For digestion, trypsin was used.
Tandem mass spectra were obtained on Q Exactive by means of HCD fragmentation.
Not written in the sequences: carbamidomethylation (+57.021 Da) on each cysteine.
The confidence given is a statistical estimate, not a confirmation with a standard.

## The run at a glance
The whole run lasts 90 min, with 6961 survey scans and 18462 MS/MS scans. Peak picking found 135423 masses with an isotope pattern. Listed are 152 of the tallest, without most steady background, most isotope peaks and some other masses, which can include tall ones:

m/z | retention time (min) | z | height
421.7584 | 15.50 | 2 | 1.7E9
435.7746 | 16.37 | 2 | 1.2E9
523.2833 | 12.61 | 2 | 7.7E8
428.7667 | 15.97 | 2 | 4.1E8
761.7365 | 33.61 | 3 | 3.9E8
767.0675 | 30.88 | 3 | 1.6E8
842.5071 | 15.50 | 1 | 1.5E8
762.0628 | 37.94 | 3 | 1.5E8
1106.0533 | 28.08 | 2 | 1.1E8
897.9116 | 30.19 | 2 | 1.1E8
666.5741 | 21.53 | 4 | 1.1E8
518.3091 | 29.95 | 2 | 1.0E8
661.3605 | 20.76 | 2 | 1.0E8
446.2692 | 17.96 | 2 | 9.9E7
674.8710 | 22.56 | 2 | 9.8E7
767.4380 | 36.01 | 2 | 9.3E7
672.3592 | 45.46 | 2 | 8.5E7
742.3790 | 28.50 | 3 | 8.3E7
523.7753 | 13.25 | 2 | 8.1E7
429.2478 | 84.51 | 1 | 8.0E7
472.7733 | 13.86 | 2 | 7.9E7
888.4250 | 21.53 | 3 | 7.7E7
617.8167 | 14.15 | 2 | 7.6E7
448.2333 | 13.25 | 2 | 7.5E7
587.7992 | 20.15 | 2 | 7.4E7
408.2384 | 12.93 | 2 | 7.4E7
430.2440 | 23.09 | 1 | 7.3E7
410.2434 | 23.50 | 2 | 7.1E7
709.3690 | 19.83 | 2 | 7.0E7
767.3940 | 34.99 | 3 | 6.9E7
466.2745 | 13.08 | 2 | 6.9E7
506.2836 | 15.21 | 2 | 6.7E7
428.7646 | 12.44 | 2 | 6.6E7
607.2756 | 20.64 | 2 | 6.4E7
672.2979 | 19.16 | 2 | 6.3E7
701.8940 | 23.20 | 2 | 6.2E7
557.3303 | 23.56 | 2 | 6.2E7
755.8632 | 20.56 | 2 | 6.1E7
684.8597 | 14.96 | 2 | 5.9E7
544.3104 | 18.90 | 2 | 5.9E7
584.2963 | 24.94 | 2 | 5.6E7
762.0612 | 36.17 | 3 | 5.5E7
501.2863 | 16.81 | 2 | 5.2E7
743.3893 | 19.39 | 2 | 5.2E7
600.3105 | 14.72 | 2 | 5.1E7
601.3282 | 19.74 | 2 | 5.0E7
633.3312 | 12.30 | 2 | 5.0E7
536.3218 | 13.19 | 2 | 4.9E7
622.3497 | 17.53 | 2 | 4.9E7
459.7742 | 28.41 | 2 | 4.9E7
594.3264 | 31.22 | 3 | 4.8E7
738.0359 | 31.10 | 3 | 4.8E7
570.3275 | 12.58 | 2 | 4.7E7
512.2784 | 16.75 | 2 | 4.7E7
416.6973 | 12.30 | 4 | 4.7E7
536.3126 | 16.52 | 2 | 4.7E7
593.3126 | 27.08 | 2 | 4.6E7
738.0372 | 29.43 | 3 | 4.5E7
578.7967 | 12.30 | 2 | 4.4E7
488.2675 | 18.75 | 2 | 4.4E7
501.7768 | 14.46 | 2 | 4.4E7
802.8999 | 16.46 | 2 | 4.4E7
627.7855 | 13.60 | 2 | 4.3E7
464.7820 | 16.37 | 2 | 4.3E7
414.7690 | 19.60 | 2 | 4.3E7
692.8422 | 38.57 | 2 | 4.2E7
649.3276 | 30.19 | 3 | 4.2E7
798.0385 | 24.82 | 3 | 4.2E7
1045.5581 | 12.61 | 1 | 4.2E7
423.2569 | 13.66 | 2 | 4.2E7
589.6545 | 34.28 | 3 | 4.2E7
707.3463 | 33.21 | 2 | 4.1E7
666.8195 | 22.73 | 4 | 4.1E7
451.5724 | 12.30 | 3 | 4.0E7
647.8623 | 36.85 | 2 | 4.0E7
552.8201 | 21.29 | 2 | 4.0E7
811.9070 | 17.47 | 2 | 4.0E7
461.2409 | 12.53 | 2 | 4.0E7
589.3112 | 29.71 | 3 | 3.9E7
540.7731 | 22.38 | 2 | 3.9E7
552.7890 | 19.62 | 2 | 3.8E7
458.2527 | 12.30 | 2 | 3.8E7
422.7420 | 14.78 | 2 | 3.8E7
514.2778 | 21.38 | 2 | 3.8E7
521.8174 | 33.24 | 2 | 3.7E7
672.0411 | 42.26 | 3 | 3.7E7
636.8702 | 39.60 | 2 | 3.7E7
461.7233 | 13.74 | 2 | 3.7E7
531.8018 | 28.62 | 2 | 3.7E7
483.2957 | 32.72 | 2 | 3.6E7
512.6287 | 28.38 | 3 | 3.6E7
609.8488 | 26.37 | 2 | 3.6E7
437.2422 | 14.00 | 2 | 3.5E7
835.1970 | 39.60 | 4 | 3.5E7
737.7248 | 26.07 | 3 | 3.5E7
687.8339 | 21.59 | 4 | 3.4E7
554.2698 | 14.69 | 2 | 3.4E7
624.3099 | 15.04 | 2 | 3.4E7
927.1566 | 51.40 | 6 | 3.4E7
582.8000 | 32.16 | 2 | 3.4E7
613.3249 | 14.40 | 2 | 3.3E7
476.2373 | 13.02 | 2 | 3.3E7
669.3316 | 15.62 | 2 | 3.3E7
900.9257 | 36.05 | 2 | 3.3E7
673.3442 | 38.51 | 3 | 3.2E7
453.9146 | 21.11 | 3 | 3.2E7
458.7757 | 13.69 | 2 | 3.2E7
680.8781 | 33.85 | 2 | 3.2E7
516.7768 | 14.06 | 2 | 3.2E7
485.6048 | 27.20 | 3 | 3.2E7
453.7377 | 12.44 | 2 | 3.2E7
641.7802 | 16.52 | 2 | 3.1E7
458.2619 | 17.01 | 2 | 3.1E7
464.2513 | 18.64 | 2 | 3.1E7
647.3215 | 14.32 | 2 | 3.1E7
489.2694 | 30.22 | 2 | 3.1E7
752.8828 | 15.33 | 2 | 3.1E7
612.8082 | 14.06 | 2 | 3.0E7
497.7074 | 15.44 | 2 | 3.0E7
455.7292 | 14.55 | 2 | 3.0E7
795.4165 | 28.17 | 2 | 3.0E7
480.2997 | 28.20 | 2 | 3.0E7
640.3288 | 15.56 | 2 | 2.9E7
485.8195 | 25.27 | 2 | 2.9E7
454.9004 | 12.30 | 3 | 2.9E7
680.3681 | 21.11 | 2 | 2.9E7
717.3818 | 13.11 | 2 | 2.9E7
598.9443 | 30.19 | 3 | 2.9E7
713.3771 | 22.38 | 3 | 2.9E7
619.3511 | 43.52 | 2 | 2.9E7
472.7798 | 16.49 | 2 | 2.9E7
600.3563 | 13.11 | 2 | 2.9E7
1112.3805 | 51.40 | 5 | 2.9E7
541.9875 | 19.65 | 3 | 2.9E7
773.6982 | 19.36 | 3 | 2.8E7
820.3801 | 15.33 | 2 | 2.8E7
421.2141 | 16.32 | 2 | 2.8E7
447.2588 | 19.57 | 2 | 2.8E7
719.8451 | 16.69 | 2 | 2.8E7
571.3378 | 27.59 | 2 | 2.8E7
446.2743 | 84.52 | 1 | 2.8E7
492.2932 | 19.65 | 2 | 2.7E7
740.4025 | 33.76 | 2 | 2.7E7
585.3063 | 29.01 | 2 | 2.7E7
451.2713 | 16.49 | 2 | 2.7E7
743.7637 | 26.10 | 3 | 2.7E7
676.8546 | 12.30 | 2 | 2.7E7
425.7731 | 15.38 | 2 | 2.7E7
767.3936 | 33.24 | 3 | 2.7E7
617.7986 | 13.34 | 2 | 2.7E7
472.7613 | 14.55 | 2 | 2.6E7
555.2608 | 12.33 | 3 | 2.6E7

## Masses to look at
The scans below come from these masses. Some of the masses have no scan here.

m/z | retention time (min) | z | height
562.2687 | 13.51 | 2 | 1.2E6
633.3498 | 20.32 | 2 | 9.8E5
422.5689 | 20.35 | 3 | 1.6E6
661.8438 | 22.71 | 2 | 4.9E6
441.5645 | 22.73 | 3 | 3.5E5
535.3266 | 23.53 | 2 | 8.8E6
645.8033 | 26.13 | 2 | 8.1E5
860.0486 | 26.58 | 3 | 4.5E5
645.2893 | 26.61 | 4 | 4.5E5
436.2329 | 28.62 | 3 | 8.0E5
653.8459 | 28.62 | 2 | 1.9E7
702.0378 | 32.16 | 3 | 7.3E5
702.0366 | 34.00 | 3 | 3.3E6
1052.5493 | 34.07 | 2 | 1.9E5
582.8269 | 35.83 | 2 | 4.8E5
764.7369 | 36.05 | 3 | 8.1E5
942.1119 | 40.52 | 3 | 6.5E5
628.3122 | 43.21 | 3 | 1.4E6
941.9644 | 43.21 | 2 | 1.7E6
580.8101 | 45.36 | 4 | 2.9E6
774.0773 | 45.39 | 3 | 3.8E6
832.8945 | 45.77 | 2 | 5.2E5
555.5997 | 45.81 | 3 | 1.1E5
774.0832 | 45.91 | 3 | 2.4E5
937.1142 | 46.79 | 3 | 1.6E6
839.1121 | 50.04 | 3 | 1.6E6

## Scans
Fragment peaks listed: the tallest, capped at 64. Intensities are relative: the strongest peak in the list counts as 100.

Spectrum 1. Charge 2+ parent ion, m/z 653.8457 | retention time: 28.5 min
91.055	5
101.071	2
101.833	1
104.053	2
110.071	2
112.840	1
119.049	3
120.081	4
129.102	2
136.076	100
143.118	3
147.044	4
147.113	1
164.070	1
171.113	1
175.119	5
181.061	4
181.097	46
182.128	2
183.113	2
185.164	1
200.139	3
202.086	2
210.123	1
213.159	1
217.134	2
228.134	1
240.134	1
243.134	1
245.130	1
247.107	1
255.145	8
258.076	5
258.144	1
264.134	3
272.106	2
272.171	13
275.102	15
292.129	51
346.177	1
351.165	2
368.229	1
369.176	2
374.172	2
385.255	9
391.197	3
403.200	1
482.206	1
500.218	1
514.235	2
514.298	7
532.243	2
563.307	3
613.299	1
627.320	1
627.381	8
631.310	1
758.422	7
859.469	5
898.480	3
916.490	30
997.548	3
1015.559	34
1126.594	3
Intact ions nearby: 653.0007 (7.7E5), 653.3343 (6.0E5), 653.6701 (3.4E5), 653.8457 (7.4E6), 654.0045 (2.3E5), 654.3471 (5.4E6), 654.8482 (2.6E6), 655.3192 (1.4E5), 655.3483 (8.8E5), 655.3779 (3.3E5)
Assignments: [(175.12, "y1"), (272.17, "y2"), (385.26, "y3"), (514.30, "y4"), (627.38, "y5"), (758.42, "y6"), (859.47, "y7"), (916.49, "y8"), (1015.56, "y9"), (292.13, "b2"), (391.20, "b3"), (255.15, "y2-NH3"), (368.23, "y3-NH3"), (898.48, "y8-H2O"), (997.55, "y9-H2O"), (1126.59, "y10-NH3"), (563.31, "y10-H2O^2"), (275.10, "b2-NH3"), (374.17, "b3-NH3"), (532.24, "b5-NH3"), (264.13, "a2"), (200.14, "int QV-CO"), (228.13, "int QV"), (240.13, "int VGT-H2O"), (243.13, "int IE"), (245.13, "int MI"), (258.14, "int VGT"), (346.18, "int TMI"), (403.20, "int GTMI"), (101.07, "imm. Q"), (104.05, "imm. M"), (136.08, "imm. Y")]
Likeliest peptide: YQVGTMIEIPR
ID confidence: near certain, 99%

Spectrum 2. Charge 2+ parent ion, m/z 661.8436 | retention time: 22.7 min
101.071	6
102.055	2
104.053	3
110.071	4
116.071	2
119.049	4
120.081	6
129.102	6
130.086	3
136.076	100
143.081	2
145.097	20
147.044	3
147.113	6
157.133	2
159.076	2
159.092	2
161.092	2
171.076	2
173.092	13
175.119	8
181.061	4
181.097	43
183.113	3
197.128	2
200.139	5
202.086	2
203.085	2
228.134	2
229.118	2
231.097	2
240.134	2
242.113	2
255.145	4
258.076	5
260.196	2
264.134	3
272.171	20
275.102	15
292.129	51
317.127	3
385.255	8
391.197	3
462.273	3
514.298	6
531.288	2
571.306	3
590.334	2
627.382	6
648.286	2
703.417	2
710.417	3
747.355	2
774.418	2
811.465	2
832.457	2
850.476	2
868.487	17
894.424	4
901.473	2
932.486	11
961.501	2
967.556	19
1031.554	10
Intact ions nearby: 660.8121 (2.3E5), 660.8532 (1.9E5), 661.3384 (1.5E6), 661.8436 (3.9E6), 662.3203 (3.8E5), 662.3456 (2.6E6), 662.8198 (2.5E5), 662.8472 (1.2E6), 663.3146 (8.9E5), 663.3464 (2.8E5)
Against scan 1, this peptide measures about 16.00 Da heavier. The peaks in common include scan 1's b2, b3, y1, y2, y3, y4 and y5. Moved by the same mass: that scan's y6 to 774.42, y8 to 932.49, y9 to 1031.55.
Assignments: [(175.12, "y1"), (272.17, "y2"), (385.26, "y3"), (514.30, "y4"), (627.38, "y5"), (774.42, "y6"), (932.49, "y8"), (1031.55, "y9"), (292.13, "b2"), (391.20, "b3"), (255.15, "y2-NH3"), (710.42, "y6-CH4SO"), (811.47, "y7-CH4SO"), (868.49, "y8-CH4SO"), (967.56, "y9-CH4SO"), (571.31, "y10-H2O^2"), (275.10, "b2-NH3"), (264.13, "a2"), (159.08, "int GT"), (200.14, "int QV-CO"), (228.13, "int QV"), (101.07, "imm. Q"), (102.06, "imm. E"), (104.05, "imm. M"), (136.08, "imm. Y")]
Likeliest peptide: YQVGTM(ox)IEIPR
ID confidence: near certain, 99%

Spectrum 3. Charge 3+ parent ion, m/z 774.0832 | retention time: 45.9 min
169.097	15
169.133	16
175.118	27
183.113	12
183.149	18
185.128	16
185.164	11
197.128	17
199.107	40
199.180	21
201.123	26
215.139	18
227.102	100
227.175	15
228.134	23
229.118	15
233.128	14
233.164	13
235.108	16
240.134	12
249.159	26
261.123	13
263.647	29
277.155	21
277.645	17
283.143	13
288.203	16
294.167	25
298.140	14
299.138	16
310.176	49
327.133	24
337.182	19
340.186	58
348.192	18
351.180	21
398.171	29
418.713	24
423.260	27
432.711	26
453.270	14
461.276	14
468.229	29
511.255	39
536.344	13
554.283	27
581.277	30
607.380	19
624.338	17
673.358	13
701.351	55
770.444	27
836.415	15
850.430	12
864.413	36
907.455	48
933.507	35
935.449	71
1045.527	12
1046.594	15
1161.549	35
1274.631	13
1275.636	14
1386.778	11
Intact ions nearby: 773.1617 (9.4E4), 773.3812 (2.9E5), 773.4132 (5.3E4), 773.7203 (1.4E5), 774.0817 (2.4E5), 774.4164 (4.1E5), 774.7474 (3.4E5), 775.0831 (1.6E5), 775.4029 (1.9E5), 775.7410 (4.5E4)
Assignments: [(310.18, "y2"), (423.26, "y3"), (536.34, "y4"), (607.38, "y5"), (770.44, "y6"), (933.51, "y7"), (1046.59, "y8"), (294.17, "b2"), (554.28, "b4"), (277.65, "b4^2"), (701.35, "b5"), (351.18, "b5^2"), (864.41, "b6"), (432.71, "b6^2"), (935.45, "b7"), (468.23, "b7^2"), (1161.55, "b9"), (581.28, "b9^2"), (1274.63, "b10"), (673.36, "a5"), (836.42, "a6"), (907.46, "a7"), (298.14, "int APE"), (340.19, "int PEL"), (348.19, "int YAI"), (398.17, "int YYA"), (453.27, "int PELL"), (461.28, "int YAII"), (511.26, "int LYYA"), (1275.64, "b10 iso1")]
Likeliest peptide: RHPYFYAPELLYYAIIYK
ID confidence: very likely, 90%

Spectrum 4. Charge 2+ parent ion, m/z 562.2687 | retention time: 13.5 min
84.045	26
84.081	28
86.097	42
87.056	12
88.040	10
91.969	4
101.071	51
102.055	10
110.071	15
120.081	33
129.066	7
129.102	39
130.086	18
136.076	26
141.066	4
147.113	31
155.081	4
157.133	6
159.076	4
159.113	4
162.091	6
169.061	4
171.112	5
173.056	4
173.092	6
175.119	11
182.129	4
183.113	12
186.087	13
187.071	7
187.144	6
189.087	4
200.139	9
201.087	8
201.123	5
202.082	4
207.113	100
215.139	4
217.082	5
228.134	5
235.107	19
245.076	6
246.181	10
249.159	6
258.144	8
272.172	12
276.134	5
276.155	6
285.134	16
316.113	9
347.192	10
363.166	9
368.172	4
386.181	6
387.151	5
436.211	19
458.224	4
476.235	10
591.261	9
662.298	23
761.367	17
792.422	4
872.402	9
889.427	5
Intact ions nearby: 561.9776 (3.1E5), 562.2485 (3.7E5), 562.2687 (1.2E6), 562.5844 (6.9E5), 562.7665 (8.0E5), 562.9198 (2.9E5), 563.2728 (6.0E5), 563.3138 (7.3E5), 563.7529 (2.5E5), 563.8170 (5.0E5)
Assignments: [(147.11, "y1"), (276.16, "y2"), (347.19, "y3"), (476.24, "y4"), (591.26, "y5"), (662.30, "y6"), (761.37, "y7"), (889.43, "y8"), (235.11, "b2"), (363.17, "b3"), (129.10, "y1-H2O"), (130.09, "y1-NH3"), (258.14, "y2-H2O"), (458.22, "y4-H2O"), (872.40, "y8-NH3"), (436.21, "y8-H2O^2"), (207.11, "a2"), (159.08, "int AD-CO"), (171.11, "int VA"), (173.09, "int EA-CO"), (187.07, "int AD"), (200.14, "int QV-CO"), (201.09, "int EA"), (217.08, "int DE-CO"), (228.13, "int QV"), (245.08, "int DE"), (276.13, "int FQ"), (316.11, "int ADE"), (387.15, "int ADEA"), (84.05, "imm. E-H2O"), (84.08, "imm. K-NH3"), (88.04, "imm. D"), (101.07, "imm. Q"), (102.06, "imm. E"), (120.08, "imm. F")]
Likeliest peptide: SFQVADEAEK
ID confidence: near certain, 99%

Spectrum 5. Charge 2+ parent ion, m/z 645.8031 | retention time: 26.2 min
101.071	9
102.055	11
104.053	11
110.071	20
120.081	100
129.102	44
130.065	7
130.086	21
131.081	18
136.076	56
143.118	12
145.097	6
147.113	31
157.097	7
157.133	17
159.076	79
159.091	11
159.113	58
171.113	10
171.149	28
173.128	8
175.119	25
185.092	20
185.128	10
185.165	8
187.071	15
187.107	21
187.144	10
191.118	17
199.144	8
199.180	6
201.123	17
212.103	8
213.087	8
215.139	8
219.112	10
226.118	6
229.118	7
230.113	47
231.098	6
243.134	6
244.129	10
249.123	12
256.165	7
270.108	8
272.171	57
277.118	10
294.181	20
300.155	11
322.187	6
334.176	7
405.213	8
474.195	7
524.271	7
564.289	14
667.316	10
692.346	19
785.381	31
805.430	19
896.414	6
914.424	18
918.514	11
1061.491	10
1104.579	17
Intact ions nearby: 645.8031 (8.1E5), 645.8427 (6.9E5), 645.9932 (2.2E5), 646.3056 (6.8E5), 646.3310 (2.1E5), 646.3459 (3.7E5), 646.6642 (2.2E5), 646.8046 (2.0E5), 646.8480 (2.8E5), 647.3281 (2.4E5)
Assignments: [(147.11, "y1"), (294.18, "y2"), (524.27, "y4"), (785.38, "y7"), (914.42, "y8"), (1061.49, "y9"), (159.08, "b2"), (230.11, "b3"), (129.10, "y1-H2O"), (130.09, "y1-NH3"), (405.21, "y3-H2O"), (896.41, "y8-H2O"), (212.10, "b3-H2O"), (131.08, "a2"), (102.06, "imm. E"), (120.08, "imm. F")]
Likeliest peptide: TGAFEGGFTEFK
ID confidence: near certain, 99%

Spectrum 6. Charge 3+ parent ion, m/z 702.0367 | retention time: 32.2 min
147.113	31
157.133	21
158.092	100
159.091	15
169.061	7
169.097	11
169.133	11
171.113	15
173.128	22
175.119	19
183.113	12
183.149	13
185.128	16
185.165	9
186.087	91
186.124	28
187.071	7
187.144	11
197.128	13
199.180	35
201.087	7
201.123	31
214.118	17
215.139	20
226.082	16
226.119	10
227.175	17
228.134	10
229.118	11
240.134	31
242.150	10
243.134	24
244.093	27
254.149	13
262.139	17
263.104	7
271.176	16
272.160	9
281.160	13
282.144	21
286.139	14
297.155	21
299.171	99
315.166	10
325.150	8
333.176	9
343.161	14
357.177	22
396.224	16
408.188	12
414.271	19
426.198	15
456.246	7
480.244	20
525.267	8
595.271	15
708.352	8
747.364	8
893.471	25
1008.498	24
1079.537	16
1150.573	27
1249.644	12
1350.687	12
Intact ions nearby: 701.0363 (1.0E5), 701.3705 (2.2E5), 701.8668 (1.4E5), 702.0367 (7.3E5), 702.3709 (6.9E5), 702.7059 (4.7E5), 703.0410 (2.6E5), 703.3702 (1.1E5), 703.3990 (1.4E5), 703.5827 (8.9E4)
Assignments: [(147.11, "y1"), (262.14, "y2"), (333.18, "y3"), (480.24, "y4"), (595.27, "y5"), (708.35, "y6"), (893.47, "y8"), (1008.50, "y9"), (1079.54, "y10"), (1150.57, "y11"), (1249.64, "y12"), (1350.69, "y13"), (186.09, "b2"), (299.17, "b3"), (315.17, "y3-H2O"), (169.06, "b2-NH3"), (281.16, "b3-H2O"), (282.14, "b3-NH3"), (158.09, "a2"), (271.18, "a3"), (157.13, "int AL-CO"), (171.11, "int VA"), (173.13, "int VT-CO"), (183.11, "int VT-H2O"), (185.13, "int AL"), (186.12, "int GK"), (187.07, "int AD"), (199.18, "int LL-CO"), (201.12, "int VT"), (214.12, "int NV"), (215.14, "int LE-CO"), (226.08, "int EN-H2O"), (227.18, "int LL"), (229.12, "int ID"), (242.15, "int VAA"), (243.13, "int LE"), (244.09, "int EN"), (254.15, "int TVA-H2O"), (263.10, "int DF"), (272.16, "int TVA"), (325.15, "int ENV-H2O"), (343.16, "int ENV"), (357.18, "int LEN"), (456.25, "int LENV")]
Likeliest peptide: NALLENVTVAADGKIDFADK
ID confidence: near certain, 99%

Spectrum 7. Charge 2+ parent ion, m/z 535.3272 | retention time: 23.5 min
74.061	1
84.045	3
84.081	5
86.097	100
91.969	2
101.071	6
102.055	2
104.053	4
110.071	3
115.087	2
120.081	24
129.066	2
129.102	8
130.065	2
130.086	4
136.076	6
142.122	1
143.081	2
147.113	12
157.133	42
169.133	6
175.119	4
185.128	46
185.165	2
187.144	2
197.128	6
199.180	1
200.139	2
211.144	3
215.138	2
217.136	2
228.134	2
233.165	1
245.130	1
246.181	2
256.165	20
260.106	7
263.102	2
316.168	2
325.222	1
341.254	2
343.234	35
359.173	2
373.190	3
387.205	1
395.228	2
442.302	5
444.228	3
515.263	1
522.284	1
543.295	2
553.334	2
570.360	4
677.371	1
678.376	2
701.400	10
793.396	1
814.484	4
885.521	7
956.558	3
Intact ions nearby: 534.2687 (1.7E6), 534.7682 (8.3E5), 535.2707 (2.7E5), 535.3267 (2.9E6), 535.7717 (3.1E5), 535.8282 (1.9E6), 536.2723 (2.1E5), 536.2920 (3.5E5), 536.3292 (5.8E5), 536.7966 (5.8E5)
Assignments: [(147.11, "y1"), (246.18, "y2"), (343.23, "y3"), (442.30, "y4"), (570.36, "y5"), (701.40, "y6"), (814.48, "y7"), (885.52, "y8"), (956.56, "y9"), (185.13, "b2"), (256.17, "b3"), (129.10, "y1-H2O"), (130.09, "y1-NH3"), (325.22, "y3-H2O"), (553.33, "y5-NH3"), (157.13, "a2"), (115.09, "int AA-CO"), (143.08, "int AA"), (169.13, "int VP-CO"), (197.13, "int VP"), (200.14, "int QV-CO"), (217.14, "int LM-CO"), (228.13, "int QV"), (245.13, "int LM"), (260.11, "int MQ"), (316.17, "int ALM"), (359.17, "int MQV"), (373.19, "int LMQ"), (387.21, "int AALM"), (444.23, "int ALMQ"), (84.05, "imm. Q-NH3"), (84.08, "imm. K-NH3"), (86.10, "imm. L/I"), (101.07, "imm. Q"), (104.05, "imm. M")]
Likeliest peptide: IAALMQVPVK
ID confidence: toss-up, 50%
Alternatives: LAALMQVPVK [toss-up, 50%]
The I/L forms fit the peaks equally well.

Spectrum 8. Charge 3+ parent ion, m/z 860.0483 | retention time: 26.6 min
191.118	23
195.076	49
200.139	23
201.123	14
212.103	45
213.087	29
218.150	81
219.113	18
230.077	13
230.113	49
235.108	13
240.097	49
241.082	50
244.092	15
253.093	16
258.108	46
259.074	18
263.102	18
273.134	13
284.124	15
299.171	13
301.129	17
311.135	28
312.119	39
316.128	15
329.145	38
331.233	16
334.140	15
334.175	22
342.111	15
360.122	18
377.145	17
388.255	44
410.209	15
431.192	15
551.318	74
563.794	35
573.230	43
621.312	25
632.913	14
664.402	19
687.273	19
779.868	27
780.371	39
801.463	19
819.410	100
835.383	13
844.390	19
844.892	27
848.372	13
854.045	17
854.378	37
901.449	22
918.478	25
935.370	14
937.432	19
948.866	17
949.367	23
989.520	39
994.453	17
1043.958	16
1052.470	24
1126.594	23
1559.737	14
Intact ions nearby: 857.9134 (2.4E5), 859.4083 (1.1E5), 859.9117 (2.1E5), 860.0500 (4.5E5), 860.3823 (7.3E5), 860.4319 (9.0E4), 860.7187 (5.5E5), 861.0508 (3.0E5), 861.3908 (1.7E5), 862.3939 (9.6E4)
Assignments: [(218.15, "y2"), (331.23, "y3"), (388.26, "y4"), (551.32, "y5"), (664.40, "y6"), (801.46, "y7"), (989.52, "y9"), (563.79, "y10^2"), (621.31, "y11^2"), (779.87, "y14^2"), (844.39, "y15^2"), (937.43, "y16^2"), (994.45, "y17^2"), (258.11, "b2"), (329.15, "b3"), (200.14, "y2-H2O"), (201.12, "y2-NH3"), (835.38, "y15-H2O^2"), (240.10, "b2-H2O"), (241.08, "b2-NH3"), (311.14, "b3-H2O"), (312.12, "b3-NH3"), (573.23, "b5-H2O"), (687.27, "b6-H2O"), (948.87, "b16-H2O^2"), (230.11, "a2"), (854.05, "p-H2O^3"), (854.38, "p-NH3^3"), (191.12, "int AF-CO"), (219.11, "int AF"), (230.08, "int DN"), (235.11, "int FD-CO"), (253.09, "int DH"), (263.10, "int FD"), (273.13, "int NW-CO"), (301.13, "int NW"), (316.13, "int WE"), (334.14, "int AFD"), (334.18, "int IYG"), (377.15, "int FDN"), (780.37, "y14^2 iso1"), (844.89, "y15^2 iso1"), (949.37, "b16-H2O^2 iso1")]
Likeliest peptide: QEAFDNWETTDDHGMHIYGIAK
ID confidence: near certain, 99%

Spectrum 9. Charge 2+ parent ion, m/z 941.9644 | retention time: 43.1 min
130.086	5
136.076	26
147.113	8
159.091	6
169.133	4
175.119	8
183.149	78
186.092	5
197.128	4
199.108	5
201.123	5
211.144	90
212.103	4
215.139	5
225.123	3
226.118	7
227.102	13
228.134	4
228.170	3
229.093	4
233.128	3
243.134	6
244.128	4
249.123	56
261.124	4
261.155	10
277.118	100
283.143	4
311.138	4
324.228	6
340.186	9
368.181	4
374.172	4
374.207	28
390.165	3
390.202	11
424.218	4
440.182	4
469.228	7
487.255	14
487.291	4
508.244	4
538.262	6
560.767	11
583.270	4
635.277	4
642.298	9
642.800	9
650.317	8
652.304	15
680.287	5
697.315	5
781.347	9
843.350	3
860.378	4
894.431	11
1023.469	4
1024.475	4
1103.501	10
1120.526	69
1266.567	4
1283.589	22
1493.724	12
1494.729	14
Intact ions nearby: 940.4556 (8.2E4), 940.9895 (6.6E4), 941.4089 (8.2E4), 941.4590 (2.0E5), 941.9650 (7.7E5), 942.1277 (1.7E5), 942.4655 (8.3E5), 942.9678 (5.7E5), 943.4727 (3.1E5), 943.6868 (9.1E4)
Assignments: [(147.11, "y1"), (261.16, "y2"), (424.22, "y3"), (538.26, "y4"), (652.30, "y5"), (781.35, "y6"), (894.43, "y7"), (1023.47, "y8"), (1120.53, "y9"), (560.77, "y9^2"), (1283.59, "y10"), (642.30, "y10^2"), (1493.72, "y12"), (277.12, "b2"), (390.20, "b3"), (487.26, "b4"), (130.09, "y1-NH3"), (244.13, "y2-NH3"), (635.28, "y5-NH3"), (1103.50, "y9-NH3"), (1266.57, "y10-NH3"), (249.12, "a2"), (183.15, "int LP-CO"), (199.11, "int PE-CO"), (211.14, "int LP"), (215.14, "int EL-CO"), (225.12, "int EL-H2O"), (227.10, "int PE"), (229.09, "int NN"), (233.13, "int YP-CO"), (243.13, "int EL"), (261.12, "int YP"), (324.23, "int LPI"), (340.19, "int ELP"), (374.21, "int PIY"), (390.17, "int YPE"), (469.23, "int PELE"), (487.29, "int LPIY"), (583.27, "int PELEN"), (697.32, "int PELENN"), (136.08, "imm. Y"), (642.80, "y10^2 iso1"), (1024.48, "y8 iso1"), (1494.73, "y12 iso1")]
Likeliest peptide: FELPIYPELENNYNK
ID confidence: near certain, 99%

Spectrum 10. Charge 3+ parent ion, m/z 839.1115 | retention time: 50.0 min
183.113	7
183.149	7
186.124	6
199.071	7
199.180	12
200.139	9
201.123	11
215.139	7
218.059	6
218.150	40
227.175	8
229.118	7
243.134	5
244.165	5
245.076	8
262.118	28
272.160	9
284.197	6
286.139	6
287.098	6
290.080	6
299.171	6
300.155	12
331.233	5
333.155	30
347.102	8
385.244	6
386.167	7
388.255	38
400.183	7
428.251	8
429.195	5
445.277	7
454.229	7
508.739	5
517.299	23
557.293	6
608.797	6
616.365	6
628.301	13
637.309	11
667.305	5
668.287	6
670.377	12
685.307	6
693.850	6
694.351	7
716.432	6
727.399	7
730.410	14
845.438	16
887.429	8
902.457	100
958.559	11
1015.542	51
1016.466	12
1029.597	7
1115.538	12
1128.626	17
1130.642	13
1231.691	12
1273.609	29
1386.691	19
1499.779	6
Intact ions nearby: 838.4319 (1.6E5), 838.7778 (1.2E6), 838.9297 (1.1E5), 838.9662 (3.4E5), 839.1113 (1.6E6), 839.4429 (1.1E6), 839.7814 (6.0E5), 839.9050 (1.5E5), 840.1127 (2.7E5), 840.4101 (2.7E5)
Assignments: [(218.15, "y2"), (331.23, "y3"), (388.26, "y4"), (517.30, "y5"), (616.37, "y6"), (730.41, "y7"), (845.44, "y8"), (902.46, "y9"), (1015.54, "y10"), (1128.63, "y11"), (428.25, "b4"), (557.29, "b5"), (670.38, "b6"), (727.40, "b7"), (887.43, "b8"), (1016.47, "b9"), (508.74, "b9^2"), (1115.54, "b10"), (608.80, "b11^2"), (1273.61, "b12"), (637.31, "b12^2"), (1386.69, "b13"), (693.85, "b13^2"), (1499.78, "b14"), (200.14, "y2-H2O"), (201.12, "y2-NH3"), (628.30, "b12-H2O^2"), (199.18, "int LL-CO"), (215.14, "int EL-CO"), (218.06, "int GC"), (227.18, "int LL"), (229.12, "int EV"), (243.13, "int EL"), (245.08, "int DE"), (272.16, "int TGL"), (284.20, "int GLL"), (286.14, "int LGD"), (287.10, "int GDN"), (290.08, "int CE"), (300.16, "int LAD"), (347.10, "int GCE"), (385.24, "int TGLL"), (386.17, "int GDNV"), (400.18, "int LGDN"), (429.20, "int LADE"), (694.35, "b13^2 iso1")]
Likeliest peptide: KLADELGCEVTGLLLGDNVEGIAK selected as M+1
ID confidence: near certain, 99%

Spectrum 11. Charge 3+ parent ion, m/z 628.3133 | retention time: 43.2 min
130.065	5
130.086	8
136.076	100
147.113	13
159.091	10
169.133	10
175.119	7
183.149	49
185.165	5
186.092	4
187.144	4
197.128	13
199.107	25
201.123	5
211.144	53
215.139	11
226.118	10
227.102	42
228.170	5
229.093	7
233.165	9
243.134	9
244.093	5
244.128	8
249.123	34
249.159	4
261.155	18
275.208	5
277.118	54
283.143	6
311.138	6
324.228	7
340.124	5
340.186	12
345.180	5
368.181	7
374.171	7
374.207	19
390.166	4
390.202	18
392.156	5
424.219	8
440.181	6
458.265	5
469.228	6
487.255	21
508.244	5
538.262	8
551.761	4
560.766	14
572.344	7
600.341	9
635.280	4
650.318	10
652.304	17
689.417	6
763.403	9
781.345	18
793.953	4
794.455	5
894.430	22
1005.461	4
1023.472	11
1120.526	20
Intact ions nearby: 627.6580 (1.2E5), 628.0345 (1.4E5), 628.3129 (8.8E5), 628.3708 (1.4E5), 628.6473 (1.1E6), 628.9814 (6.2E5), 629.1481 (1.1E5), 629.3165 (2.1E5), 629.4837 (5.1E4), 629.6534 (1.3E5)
The same neutral mass as scan 9, in a different charge state and at about the same time. Recurring here: scan 9's y3, y4, y5, y6, y7, y8, y9 and y9^2.
Assignments: [(147.11, "y1"), (261.16, "y2"), (424.22, "y3"), (538.26, "y4"), (652.30, "y5"), (781.35, "y6"), (894.43, "y7"), (1023.47, "y8"), (1120.53, "y9"), (560.77, "y9^2"), (277.12, "b2"), (390.20, "b3"), (487.26, "b4"), (600.34, "b5"), (763.40, "b6"), (130.09, "y1-NH3"), (244.13, "y2-NH3"), (635.28, "y5-NH3"), (1005.46, "y8-H2O"), (551.76, "y9-H2O^2"), (249.12, "a2"), (572.34, "a5"), (183.15, "int LP-CO"), (199.11, "int PE-CO"), (211.14, "int LP"), (215.14, "int EL-CO"), (227.10, "int PE"), (229.09, "int NN"), (243.13, "int EL"), (244.09, "int EN"), (324.23, "int LPI"), (340.19, "int ELP"), (374.21, "int PIY"), (390.17, "int YPE"), (392.16, "int NNY"), (469.23, "int PELE"), (136.08, "imm. Y")]
Likeliest peptide: FELPIYPELENNYNK
ID confidence: near certain, 99%

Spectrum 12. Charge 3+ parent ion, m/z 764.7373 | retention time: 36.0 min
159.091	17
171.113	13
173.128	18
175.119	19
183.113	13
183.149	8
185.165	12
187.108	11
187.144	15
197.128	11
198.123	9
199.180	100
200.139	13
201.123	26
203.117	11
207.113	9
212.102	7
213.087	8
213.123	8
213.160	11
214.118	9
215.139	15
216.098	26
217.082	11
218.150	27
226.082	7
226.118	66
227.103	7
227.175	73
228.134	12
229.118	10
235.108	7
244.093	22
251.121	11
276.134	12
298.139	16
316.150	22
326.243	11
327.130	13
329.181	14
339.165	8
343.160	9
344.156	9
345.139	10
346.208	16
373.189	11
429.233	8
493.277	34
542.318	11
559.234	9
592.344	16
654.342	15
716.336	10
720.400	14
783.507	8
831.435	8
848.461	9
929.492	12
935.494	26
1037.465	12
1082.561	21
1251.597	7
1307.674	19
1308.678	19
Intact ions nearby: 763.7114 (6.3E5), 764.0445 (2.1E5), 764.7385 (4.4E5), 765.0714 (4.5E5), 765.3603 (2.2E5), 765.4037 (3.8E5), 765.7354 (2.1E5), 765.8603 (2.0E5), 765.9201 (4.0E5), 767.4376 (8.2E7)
Assignments: [(218.15, "y2"), (346.21, "y3"), (493.28, "y4"), (592.34, "y5"), (720.40, "y6"), (848.46, "y7"), (935.49, "y8"), (1307.67, "y11"), (654.34, "y11^2"), (227.18, "b2"), (326.24, "b3"), (542.32, "b5"), (200.14, "y2-H2O"), (201.12, "y2-NH3"), (329.18, "y3-NH3"), (831.44, "y7-NH3"), (199.18, "a2"), (185.17, "int IV-CO"), (198.12, "int PQ-CO"), (207.11, "int FS-CO"), (213.16, "int IV"), (214.12, "int VN"), (216.10, "int SQ"), (217.08, "int TD"), (226.08, "int NE-H2O"), (226.12, "int PQ"), (228.13, "int QV"), (235.11, "int FS"), (244.09, "int NE"), (276.13, "int QF"), (298.14, "int VTD-H2O"), (316.15, "int VTD"), (327.13, "int NET-H2O"), (343.16, "int VNE"), (344.16, "int SQQ"), (345.14, "int NET"), (373.19, "int PQF"), (429.23, "int IVTD"), (716.34, "int PQFSQQ"), (1308.68, "y11 iso1")]
Likeliest peptide: LIVTDVNETPQFSQQVFQAK
ID confidence: near certain, 99%

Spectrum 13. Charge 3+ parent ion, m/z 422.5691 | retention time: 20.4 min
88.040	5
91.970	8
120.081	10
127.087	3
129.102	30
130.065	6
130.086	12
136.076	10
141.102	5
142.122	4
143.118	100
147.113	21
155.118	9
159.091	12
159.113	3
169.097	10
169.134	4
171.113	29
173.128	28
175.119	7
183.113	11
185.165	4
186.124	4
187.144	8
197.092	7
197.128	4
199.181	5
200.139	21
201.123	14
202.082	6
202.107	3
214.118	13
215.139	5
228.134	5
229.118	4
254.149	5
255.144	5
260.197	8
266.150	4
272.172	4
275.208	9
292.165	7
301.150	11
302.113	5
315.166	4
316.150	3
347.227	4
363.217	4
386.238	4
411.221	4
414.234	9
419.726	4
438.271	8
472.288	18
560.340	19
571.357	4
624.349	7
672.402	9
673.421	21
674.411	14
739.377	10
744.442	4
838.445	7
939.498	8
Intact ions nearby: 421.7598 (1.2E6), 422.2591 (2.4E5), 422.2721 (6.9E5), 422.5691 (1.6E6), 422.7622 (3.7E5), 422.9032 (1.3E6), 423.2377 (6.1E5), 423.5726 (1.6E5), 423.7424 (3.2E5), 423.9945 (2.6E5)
Assignments: [(147.11, "y1"), (275.21, "y2"), (438.27, "y3"), (624.35, "y4"), (739.38, "y5"), (838.45, "y6"), (419.73, "y6^2"), (939.50, "y7"), (214.12, "b2"), (129.10, "y1-H2O"), (130.09, "y1-NH3"), (197.09, "b2-NH3"), (411.22, "b4-NH3"), (186.12, "a2"), (316.15, "int TVD"), (88.04, "imm. D"), (136.08, "imm. Y"), (159.09, "imm. W")]
Likeliest peptide: VNLTVDWYKK
ID confidence: near certain, 99%

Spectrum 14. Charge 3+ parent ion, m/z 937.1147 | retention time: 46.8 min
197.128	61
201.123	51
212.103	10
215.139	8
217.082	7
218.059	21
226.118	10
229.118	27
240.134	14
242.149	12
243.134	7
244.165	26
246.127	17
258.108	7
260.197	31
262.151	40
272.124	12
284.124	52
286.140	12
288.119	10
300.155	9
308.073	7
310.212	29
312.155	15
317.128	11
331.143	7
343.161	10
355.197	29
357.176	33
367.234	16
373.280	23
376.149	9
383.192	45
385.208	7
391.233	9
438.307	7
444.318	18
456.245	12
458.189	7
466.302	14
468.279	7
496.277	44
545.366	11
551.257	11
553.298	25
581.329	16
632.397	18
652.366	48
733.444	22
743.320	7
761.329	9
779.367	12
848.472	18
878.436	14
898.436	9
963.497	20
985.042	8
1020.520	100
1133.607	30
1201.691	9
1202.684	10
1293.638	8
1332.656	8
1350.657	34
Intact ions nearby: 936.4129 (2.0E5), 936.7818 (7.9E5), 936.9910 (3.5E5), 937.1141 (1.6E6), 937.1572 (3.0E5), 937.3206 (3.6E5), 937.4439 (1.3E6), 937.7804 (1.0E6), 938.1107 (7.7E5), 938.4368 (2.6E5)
Assignments: [(260.20, "y2"), (373.28, "y3"), (444.32, "y4"), (545.37, "y5"), (632.40, "y6"), (733.44, "y7"), (848.47, "y8"), (963.50, "y9"), (1020.52, "y10"), (1133.61, "y11"), (1293.64, "y12"), (1350.66, "y13"), (284.12, "b3"), (383.19, "b4"), (496.28, "b5"), (553.30, "b6"), (652.37, "b7"), (898.44, "b9"), (1332.66, "y13-H2O"), (355.20, "a4"), (468.28, "a5"), (197.13, "int PV"), (201.12, "int EV-CO"), (217.08, "int DT"), (218.06, "int GC"), (229.12, "int EV"), (272.12, "int GVD"), (286.14, "int GEV"), (288.12, "int TGE"), (310.21, "int PVL"), (312.16, "int DPV"), (317.13, "int VGC"), (331.14, "int GCL"), (343.16, "int GEVG"), (367.23, "int PVLG"), (385.21, "int LGVD"), (466.30, "int PVLGV"), (581.33, "int PVLGVD")]
Likeliest peptide: ADPVLGVDMSSTGEVGCLGDDTSTALLK selected as M+1
ID confidence: near certain, 99%

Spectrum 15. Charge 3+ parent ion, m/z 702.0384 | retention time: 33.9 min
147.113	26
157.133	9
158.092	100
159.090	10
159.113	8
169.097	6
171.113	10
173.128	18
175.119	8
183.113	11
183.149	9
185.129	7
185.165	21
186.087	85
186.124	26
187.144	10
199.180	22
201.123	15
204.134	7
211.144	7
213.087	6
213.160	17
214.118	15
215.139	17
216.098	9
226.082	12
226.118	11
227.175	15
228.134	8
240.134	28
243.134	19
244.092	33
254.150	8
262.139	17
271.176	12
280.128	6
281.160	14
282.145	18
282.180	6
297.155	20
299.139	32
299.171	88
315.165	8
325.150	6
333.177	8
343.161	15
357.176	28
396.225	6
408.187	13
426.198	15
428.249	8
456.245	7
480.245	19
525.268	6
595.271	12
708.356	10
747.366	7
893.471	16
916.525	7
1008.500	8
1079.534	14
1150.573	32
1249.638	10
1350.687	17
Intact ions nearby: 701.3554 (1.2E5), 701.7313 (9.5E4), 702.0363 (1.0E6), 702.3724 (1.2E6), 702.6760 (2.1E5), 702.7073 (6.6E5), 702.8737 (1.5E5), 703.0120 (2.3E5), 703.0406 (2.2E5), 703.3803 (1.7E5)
The same precursor as scan 6, but 2 min later. The peaks in common include that scan's y5, y6, y8, y9, y10, y11, y12 and y13.
Assignments: [(147.11, "y1"), (262.14, "y2"), (333.18, "y3"), (480.25, "y4"), (595.27, "y5"), (708.36, "y6"), (893.47, "y8"), (1008.50, "y9"), (1079.53, "y10"), (1150.57, "y11"), (1249.64, "y12"), (1350.69, "y13"), (186.09, "b2"), (299.17, "b3"), (315.17, "y3-H2O"), (281.16, "b3-H2O"), (282.15, "b3-NH3"), (158.09, "a2"), (271.18, "a3"), (157.13, "int AL-CO"), (171.11, "int VA"), (173.13, "int VT-CO"), (183.11, "int VT-H2O"), (185.13, "int AL"), (186.12, "int GK"), (199.18, "int LL-CO"), (201.12, "int VT"), (214.12, "int NV"), (215.14, "int LE-CO"), (216.10, "int EN-CO"), (226.08, "int EN-H2O"), (227.18, "int LL"), (243.13, "int LE"), (244.09, "int EN"), (325.15, "int ENV-H2O"), (343.16, "int ENV"), (357.18, "int LEN"), (456.25, "int LENV")]
Likeliest peptide: NALLENVTVAADGKIDFADK
ID confidence: near certain, 99%

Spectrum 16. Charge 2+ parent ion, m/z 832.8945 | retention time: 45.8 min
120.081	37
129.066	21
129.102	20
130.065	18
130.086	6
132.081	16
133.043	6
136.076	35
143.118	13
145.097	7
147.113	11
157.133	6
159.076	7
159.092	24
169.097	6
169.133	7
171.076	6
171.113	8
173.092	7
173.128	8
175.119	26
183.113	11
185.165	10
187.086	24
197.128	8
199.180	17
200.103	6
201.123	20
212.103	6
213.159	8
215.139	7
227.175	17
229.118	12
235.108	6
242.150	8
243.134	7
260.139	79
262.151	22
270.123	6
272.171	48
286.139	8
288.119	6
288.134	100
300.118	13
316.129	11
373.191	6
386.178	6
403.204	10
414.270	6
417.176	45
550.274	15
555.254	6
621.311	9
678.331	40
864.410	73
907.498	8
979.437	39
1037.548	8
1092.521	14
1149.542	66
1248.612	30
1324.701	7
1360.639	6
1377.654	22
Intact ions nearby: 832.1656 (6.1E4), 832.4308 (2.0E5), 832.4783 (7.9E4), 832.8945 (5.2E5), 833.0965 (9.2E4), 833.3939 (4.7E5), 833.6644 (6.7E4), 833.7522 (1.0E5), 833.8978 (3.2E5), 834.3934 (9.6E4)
Assignments: [(175.12, "y1"), (403.20, "y3"), (550.27, "y4"), (621.31, "y5"), (678.33, "y6"), (864.41, "y7"), (979.44, "y8"), (1092.52, "y9"), (1149.54, "y10"), (1248.61, "y11"), (1377.65, "y12"), (288.13, "b2"), (417.18, "b3"), (386.18, "y3-NH3"), (270.12, "b2-H2O"), (555.25, "b5-H2O"), (260.14, "a2"), (129.07, "int GA"), (143.12, "int GL-CO"), (171.11, "int GL"), (201.12, "int EV-CO"), (229.12, "int EV"), (286.14, "int EVG"), (316.13, "int WE"), (120.08, "imm. F"), (159.09, "imm. W")]
Likeliest peptide: TWEVGLDWGAFNNR
ID confidence: near certain, 99%

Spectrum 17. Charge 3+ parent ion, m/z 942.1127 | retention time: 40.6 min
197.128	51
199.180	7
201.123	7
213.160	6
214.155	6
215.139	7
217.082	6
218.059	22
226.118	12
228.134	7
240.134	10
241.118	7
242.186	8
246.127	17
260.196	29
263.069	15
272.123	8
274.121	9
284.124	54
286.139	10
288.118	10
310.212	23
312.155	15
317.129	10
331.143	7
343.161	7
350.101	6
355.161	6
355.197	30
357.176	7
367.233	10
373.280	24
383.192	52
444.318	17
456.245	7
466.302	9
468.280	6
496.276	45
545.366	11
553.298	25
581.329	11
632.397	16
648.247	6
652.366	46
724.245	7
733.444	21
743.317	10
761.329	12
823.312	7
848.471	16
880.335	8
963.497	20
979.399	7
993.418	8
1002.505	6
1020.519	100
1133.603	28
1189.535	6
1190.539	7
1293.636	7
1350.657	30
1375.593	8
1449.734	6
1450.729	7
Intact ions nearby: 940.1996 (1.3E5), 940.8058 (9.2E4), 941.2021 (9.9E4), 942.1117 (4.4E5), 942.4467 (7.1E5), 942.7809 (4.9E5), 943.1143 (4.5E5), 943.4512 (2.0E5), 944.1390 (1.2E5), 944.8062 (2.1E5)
Assignments: [(260.20, "y2"), (373.28, "y3"), (444.32, "y4"), (545.37, "y5"), (632.40, "y6"), (733.44, "y7"), (848.47, "y8"), (963.50, "y9"), (1020.52, "y10"), (1133.60, "y11"), (1293.64, "y12"), (1350.66, "y13"), (1449.73, "y14"), (284.12, "b3"), (383.19, "b4"), (496.28, "b5"), (553.30, "b6"), (652.37, "b7"), (1189.54, "b12"), (1375.59, "b14"), (242.19, "y2-H2O"), (1002.51, "y10-H2O"), (355.20, "a4"), (468.28, "a5"), (197.13, "int PV"), (213.16, "int VL"), (217.08, "int DT"), (218.06, "int GC"), (246.13, "int CL-CO"), (263.07, "int DM(ox)"), (272.12, "int GVD"), (274.12, "int CL"), (286.14, "int GEV"), (288.12, "int TGE"), (310.21, "int PVL"), (312.16, "int DPV"), (317.13, "int VGC"), (331.14, "int GCL"), (343.16, "int GEVG"), (350.10, "int DM(ox)S"), (367.23, "int PVLG"), (466.30, "int PVLGV"), (581.33, "int PVLGVD"), (1190.54, "b12 iso1"), (1450.73, "y14 iso1")]
Likeliest peptide: ADPVLGVDM(ox)SSTGEVGCLGDDTSTALLK
ID confidence: near certain, 99%

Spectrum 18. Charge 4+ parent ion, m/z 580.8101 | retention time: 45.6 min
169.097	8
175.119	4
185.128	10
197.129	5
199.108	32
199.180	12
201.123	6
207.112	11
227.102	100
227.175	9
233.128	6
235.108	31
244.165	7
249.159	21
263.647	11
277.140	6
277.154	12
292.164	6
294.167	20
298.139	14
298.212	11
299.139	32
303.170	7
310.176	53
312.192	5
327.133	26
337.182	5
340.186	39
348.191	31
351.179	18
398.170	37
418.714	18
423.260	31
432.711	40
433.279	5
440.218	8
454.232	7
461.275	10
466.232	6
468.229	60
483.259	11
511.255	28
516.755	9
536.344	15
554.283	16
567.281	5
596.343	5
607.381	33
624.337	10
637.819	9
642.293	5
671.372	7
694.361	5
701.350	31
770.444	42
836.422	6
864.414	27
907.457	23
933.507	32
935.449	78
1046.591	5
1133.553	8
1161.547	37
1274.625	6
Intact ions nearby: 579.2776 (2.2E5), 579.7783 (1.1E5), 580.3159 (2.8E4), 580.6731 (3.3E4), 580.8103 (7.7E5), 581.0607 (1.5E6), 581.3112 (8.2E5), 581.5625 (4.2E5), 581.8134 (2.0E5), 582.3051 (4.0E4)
Same neutral mass as scan 3, in a different charge state and at about the same time. The peaks in common include that scan's b10, y2, y3, y4, y5, y6, y7 and y8.
Assignments: [(310.18, "y2"), (423.26, "y3"), (536.34, "y4"), (607.38, "y5"), (770.44, "y6"), (933.51, "y7"), (1046.59, "y8"), (483.26, "y15^4"), (294.17, "b2"), (554.28, "b4"), (701.35, "b5"), (351.18, "b5^2"), (864.41, "b6"), (432.71, "b6^2"), (935.45, "b7"), (468.23, "b7^2"), (516.76, "b8^2"), (1161.55, "b9"), (1274.63, "b10"), (637.82, "b10^2"), (694.36, "b11^2"), (292.16, "y2-H2O"), (277.14, "b2-NH3"), (836.42, "a6"), (907.46, "a7"), (1133.55, "a9"), (169.10, "int AP"), (185.13, "int AI"), (199.11, "int PE-CO"), (199.18, "int LL-CO"), (207.11, "int YA-CO"), (227.10, "int PE"), (227.18, "int LL"), (235.11, "int YA"), (249.16, "int LY-CO"), (277.15, "int LY"), (298.14, "int APE"), (298.21, "int AII"), (299.14, "int YY-CO"), (327.13, "int YY"), (340.19, "int PEL"), (348.19, "int YAI"), (398.17, "int YYA"), (440.22, "int LYY"), (461.28, "int YAII"), (511.26, "int LYYA"), (642.29, "int PYFYA")]
Likeliest peptide: RHPYFYAPELLYYAIIYK
ID confidence: near certain, 99%

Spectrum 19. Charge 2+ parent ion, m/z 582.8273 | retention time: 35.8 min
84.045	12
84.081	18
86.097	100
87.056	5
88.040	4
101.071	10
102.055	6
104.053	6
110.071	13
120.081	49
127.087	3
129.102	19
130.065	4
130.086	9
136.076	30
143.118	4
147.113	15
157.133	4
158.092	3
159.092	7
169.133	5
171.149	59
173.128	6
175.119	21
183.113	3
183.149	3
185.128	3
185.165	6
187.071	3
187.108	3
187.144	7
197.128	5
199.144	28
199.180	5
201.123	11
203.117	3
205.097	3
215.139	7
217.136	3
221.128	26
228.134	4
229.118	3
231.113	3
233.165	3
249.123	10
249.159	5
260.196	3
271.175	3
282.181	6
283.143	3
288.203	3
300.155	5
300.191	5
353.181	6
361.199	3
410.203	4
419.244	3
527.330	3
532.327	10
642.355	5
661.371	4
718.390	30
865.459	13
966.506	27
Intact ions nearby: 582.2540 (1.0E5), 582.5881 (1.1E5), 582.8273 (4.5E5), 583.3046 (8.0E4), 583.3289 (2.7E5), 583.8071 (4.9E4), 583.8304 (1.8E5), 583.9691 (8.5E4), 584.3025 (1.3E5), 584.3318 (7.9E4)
Assignments: [(175.12, "y1"), (288.20, "y2"), (419.24, "y3"), (532.33, "y4"), (661.37, "y5"), (718.39, "y6"), (865.46, "y7"), (966.51, "y8"), (199.14, "b2"), (300.19, "b3"), (158.09, "y1-NH3"), (271.18, "y2-NH3"), (282.18, "b3-H2O"), (171.15, "a2"), (173.13, "int VT-CO"), (183.11, "int VT-H2O"), (187.07, "int GE"), (201.12, "int VT"), (205.10, "int FG"), (221.13, "int TF-CO"), (231.11, "int TF-H2O"), (249.12, "int TF"), (300.16, "int GEL"), (84.05, "imm. E-H2O"), (86.10, "imm. L/I"), (102.06, "imm. E"), (104.05, "imm. M"), (120.08, "imm. F")]
Likeliest peptide: VVTFGELMIR
ID confidence: near certain, 98%

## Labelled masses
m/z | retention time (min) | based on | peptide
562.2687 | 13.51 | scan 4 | SFQVADEAEK
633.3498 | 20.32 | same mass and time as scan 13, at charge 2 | VNLTVDWYKK
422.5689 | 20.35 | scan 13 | VNLTVDWYKK
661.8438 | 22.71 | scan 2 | YQVGTM(ox)IEIPR
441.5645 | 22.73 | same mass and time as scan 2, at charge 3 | YQVGTM(ox)IEIPR
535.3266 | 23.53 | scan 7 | IAALMQVPVK (I or L uncertain)
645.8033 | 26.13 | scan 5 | TGAFEGGFTEFK
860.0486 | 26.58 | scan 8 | QEAFDNWETTDDHGMHIYGIAK
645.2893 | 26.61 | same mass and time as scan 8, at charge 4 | QEAFDNWETTDDHGMHIYGIAK
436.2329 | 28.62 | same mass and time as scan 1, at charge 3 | YQVGTMIEIPR
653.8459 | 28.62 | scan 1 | YQVGTMIEIPR
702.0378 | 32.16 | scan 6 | NALLENVTVAADGKIDFADK
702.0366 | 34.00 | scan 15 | NALLENVTVAADGKIDFADK
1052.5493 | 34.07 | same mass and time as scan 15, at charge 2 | NALLENVTVAADGKIDFADK
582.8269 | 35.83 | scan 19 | VVTFGELMIR
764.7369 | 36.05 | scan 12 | LIVTDVNETPQFSQQVFQAK
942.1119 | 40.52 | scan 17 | ADPVLGVDM(ox)SSTGEVGCLGDDTSTALLK
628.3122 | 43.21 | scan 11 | FELPIYPELENNYNK
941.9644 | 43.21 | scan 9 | FELPIYPELENNYNK
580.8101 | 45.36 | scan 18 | RHPYFYAPELLYYAIIYK
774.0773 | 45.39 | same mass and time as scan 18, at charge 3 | RHPYFYAPELLYYAIIYK
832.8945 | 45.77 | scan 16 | TWEVGLDWGAFNNR
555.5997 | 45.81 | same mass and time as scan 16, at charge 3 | TWEVGLDWGAFNNR
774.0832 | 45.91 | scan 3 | RHPYFYAPELLYYAIIYK
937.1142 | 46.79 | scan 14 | ADPVLGVDMSSTGEVGCLGDDTSTALLK selected as M+1
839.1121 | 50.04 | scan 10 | KLADELGCEVTGLLLGDNVEGIAK selected as M+1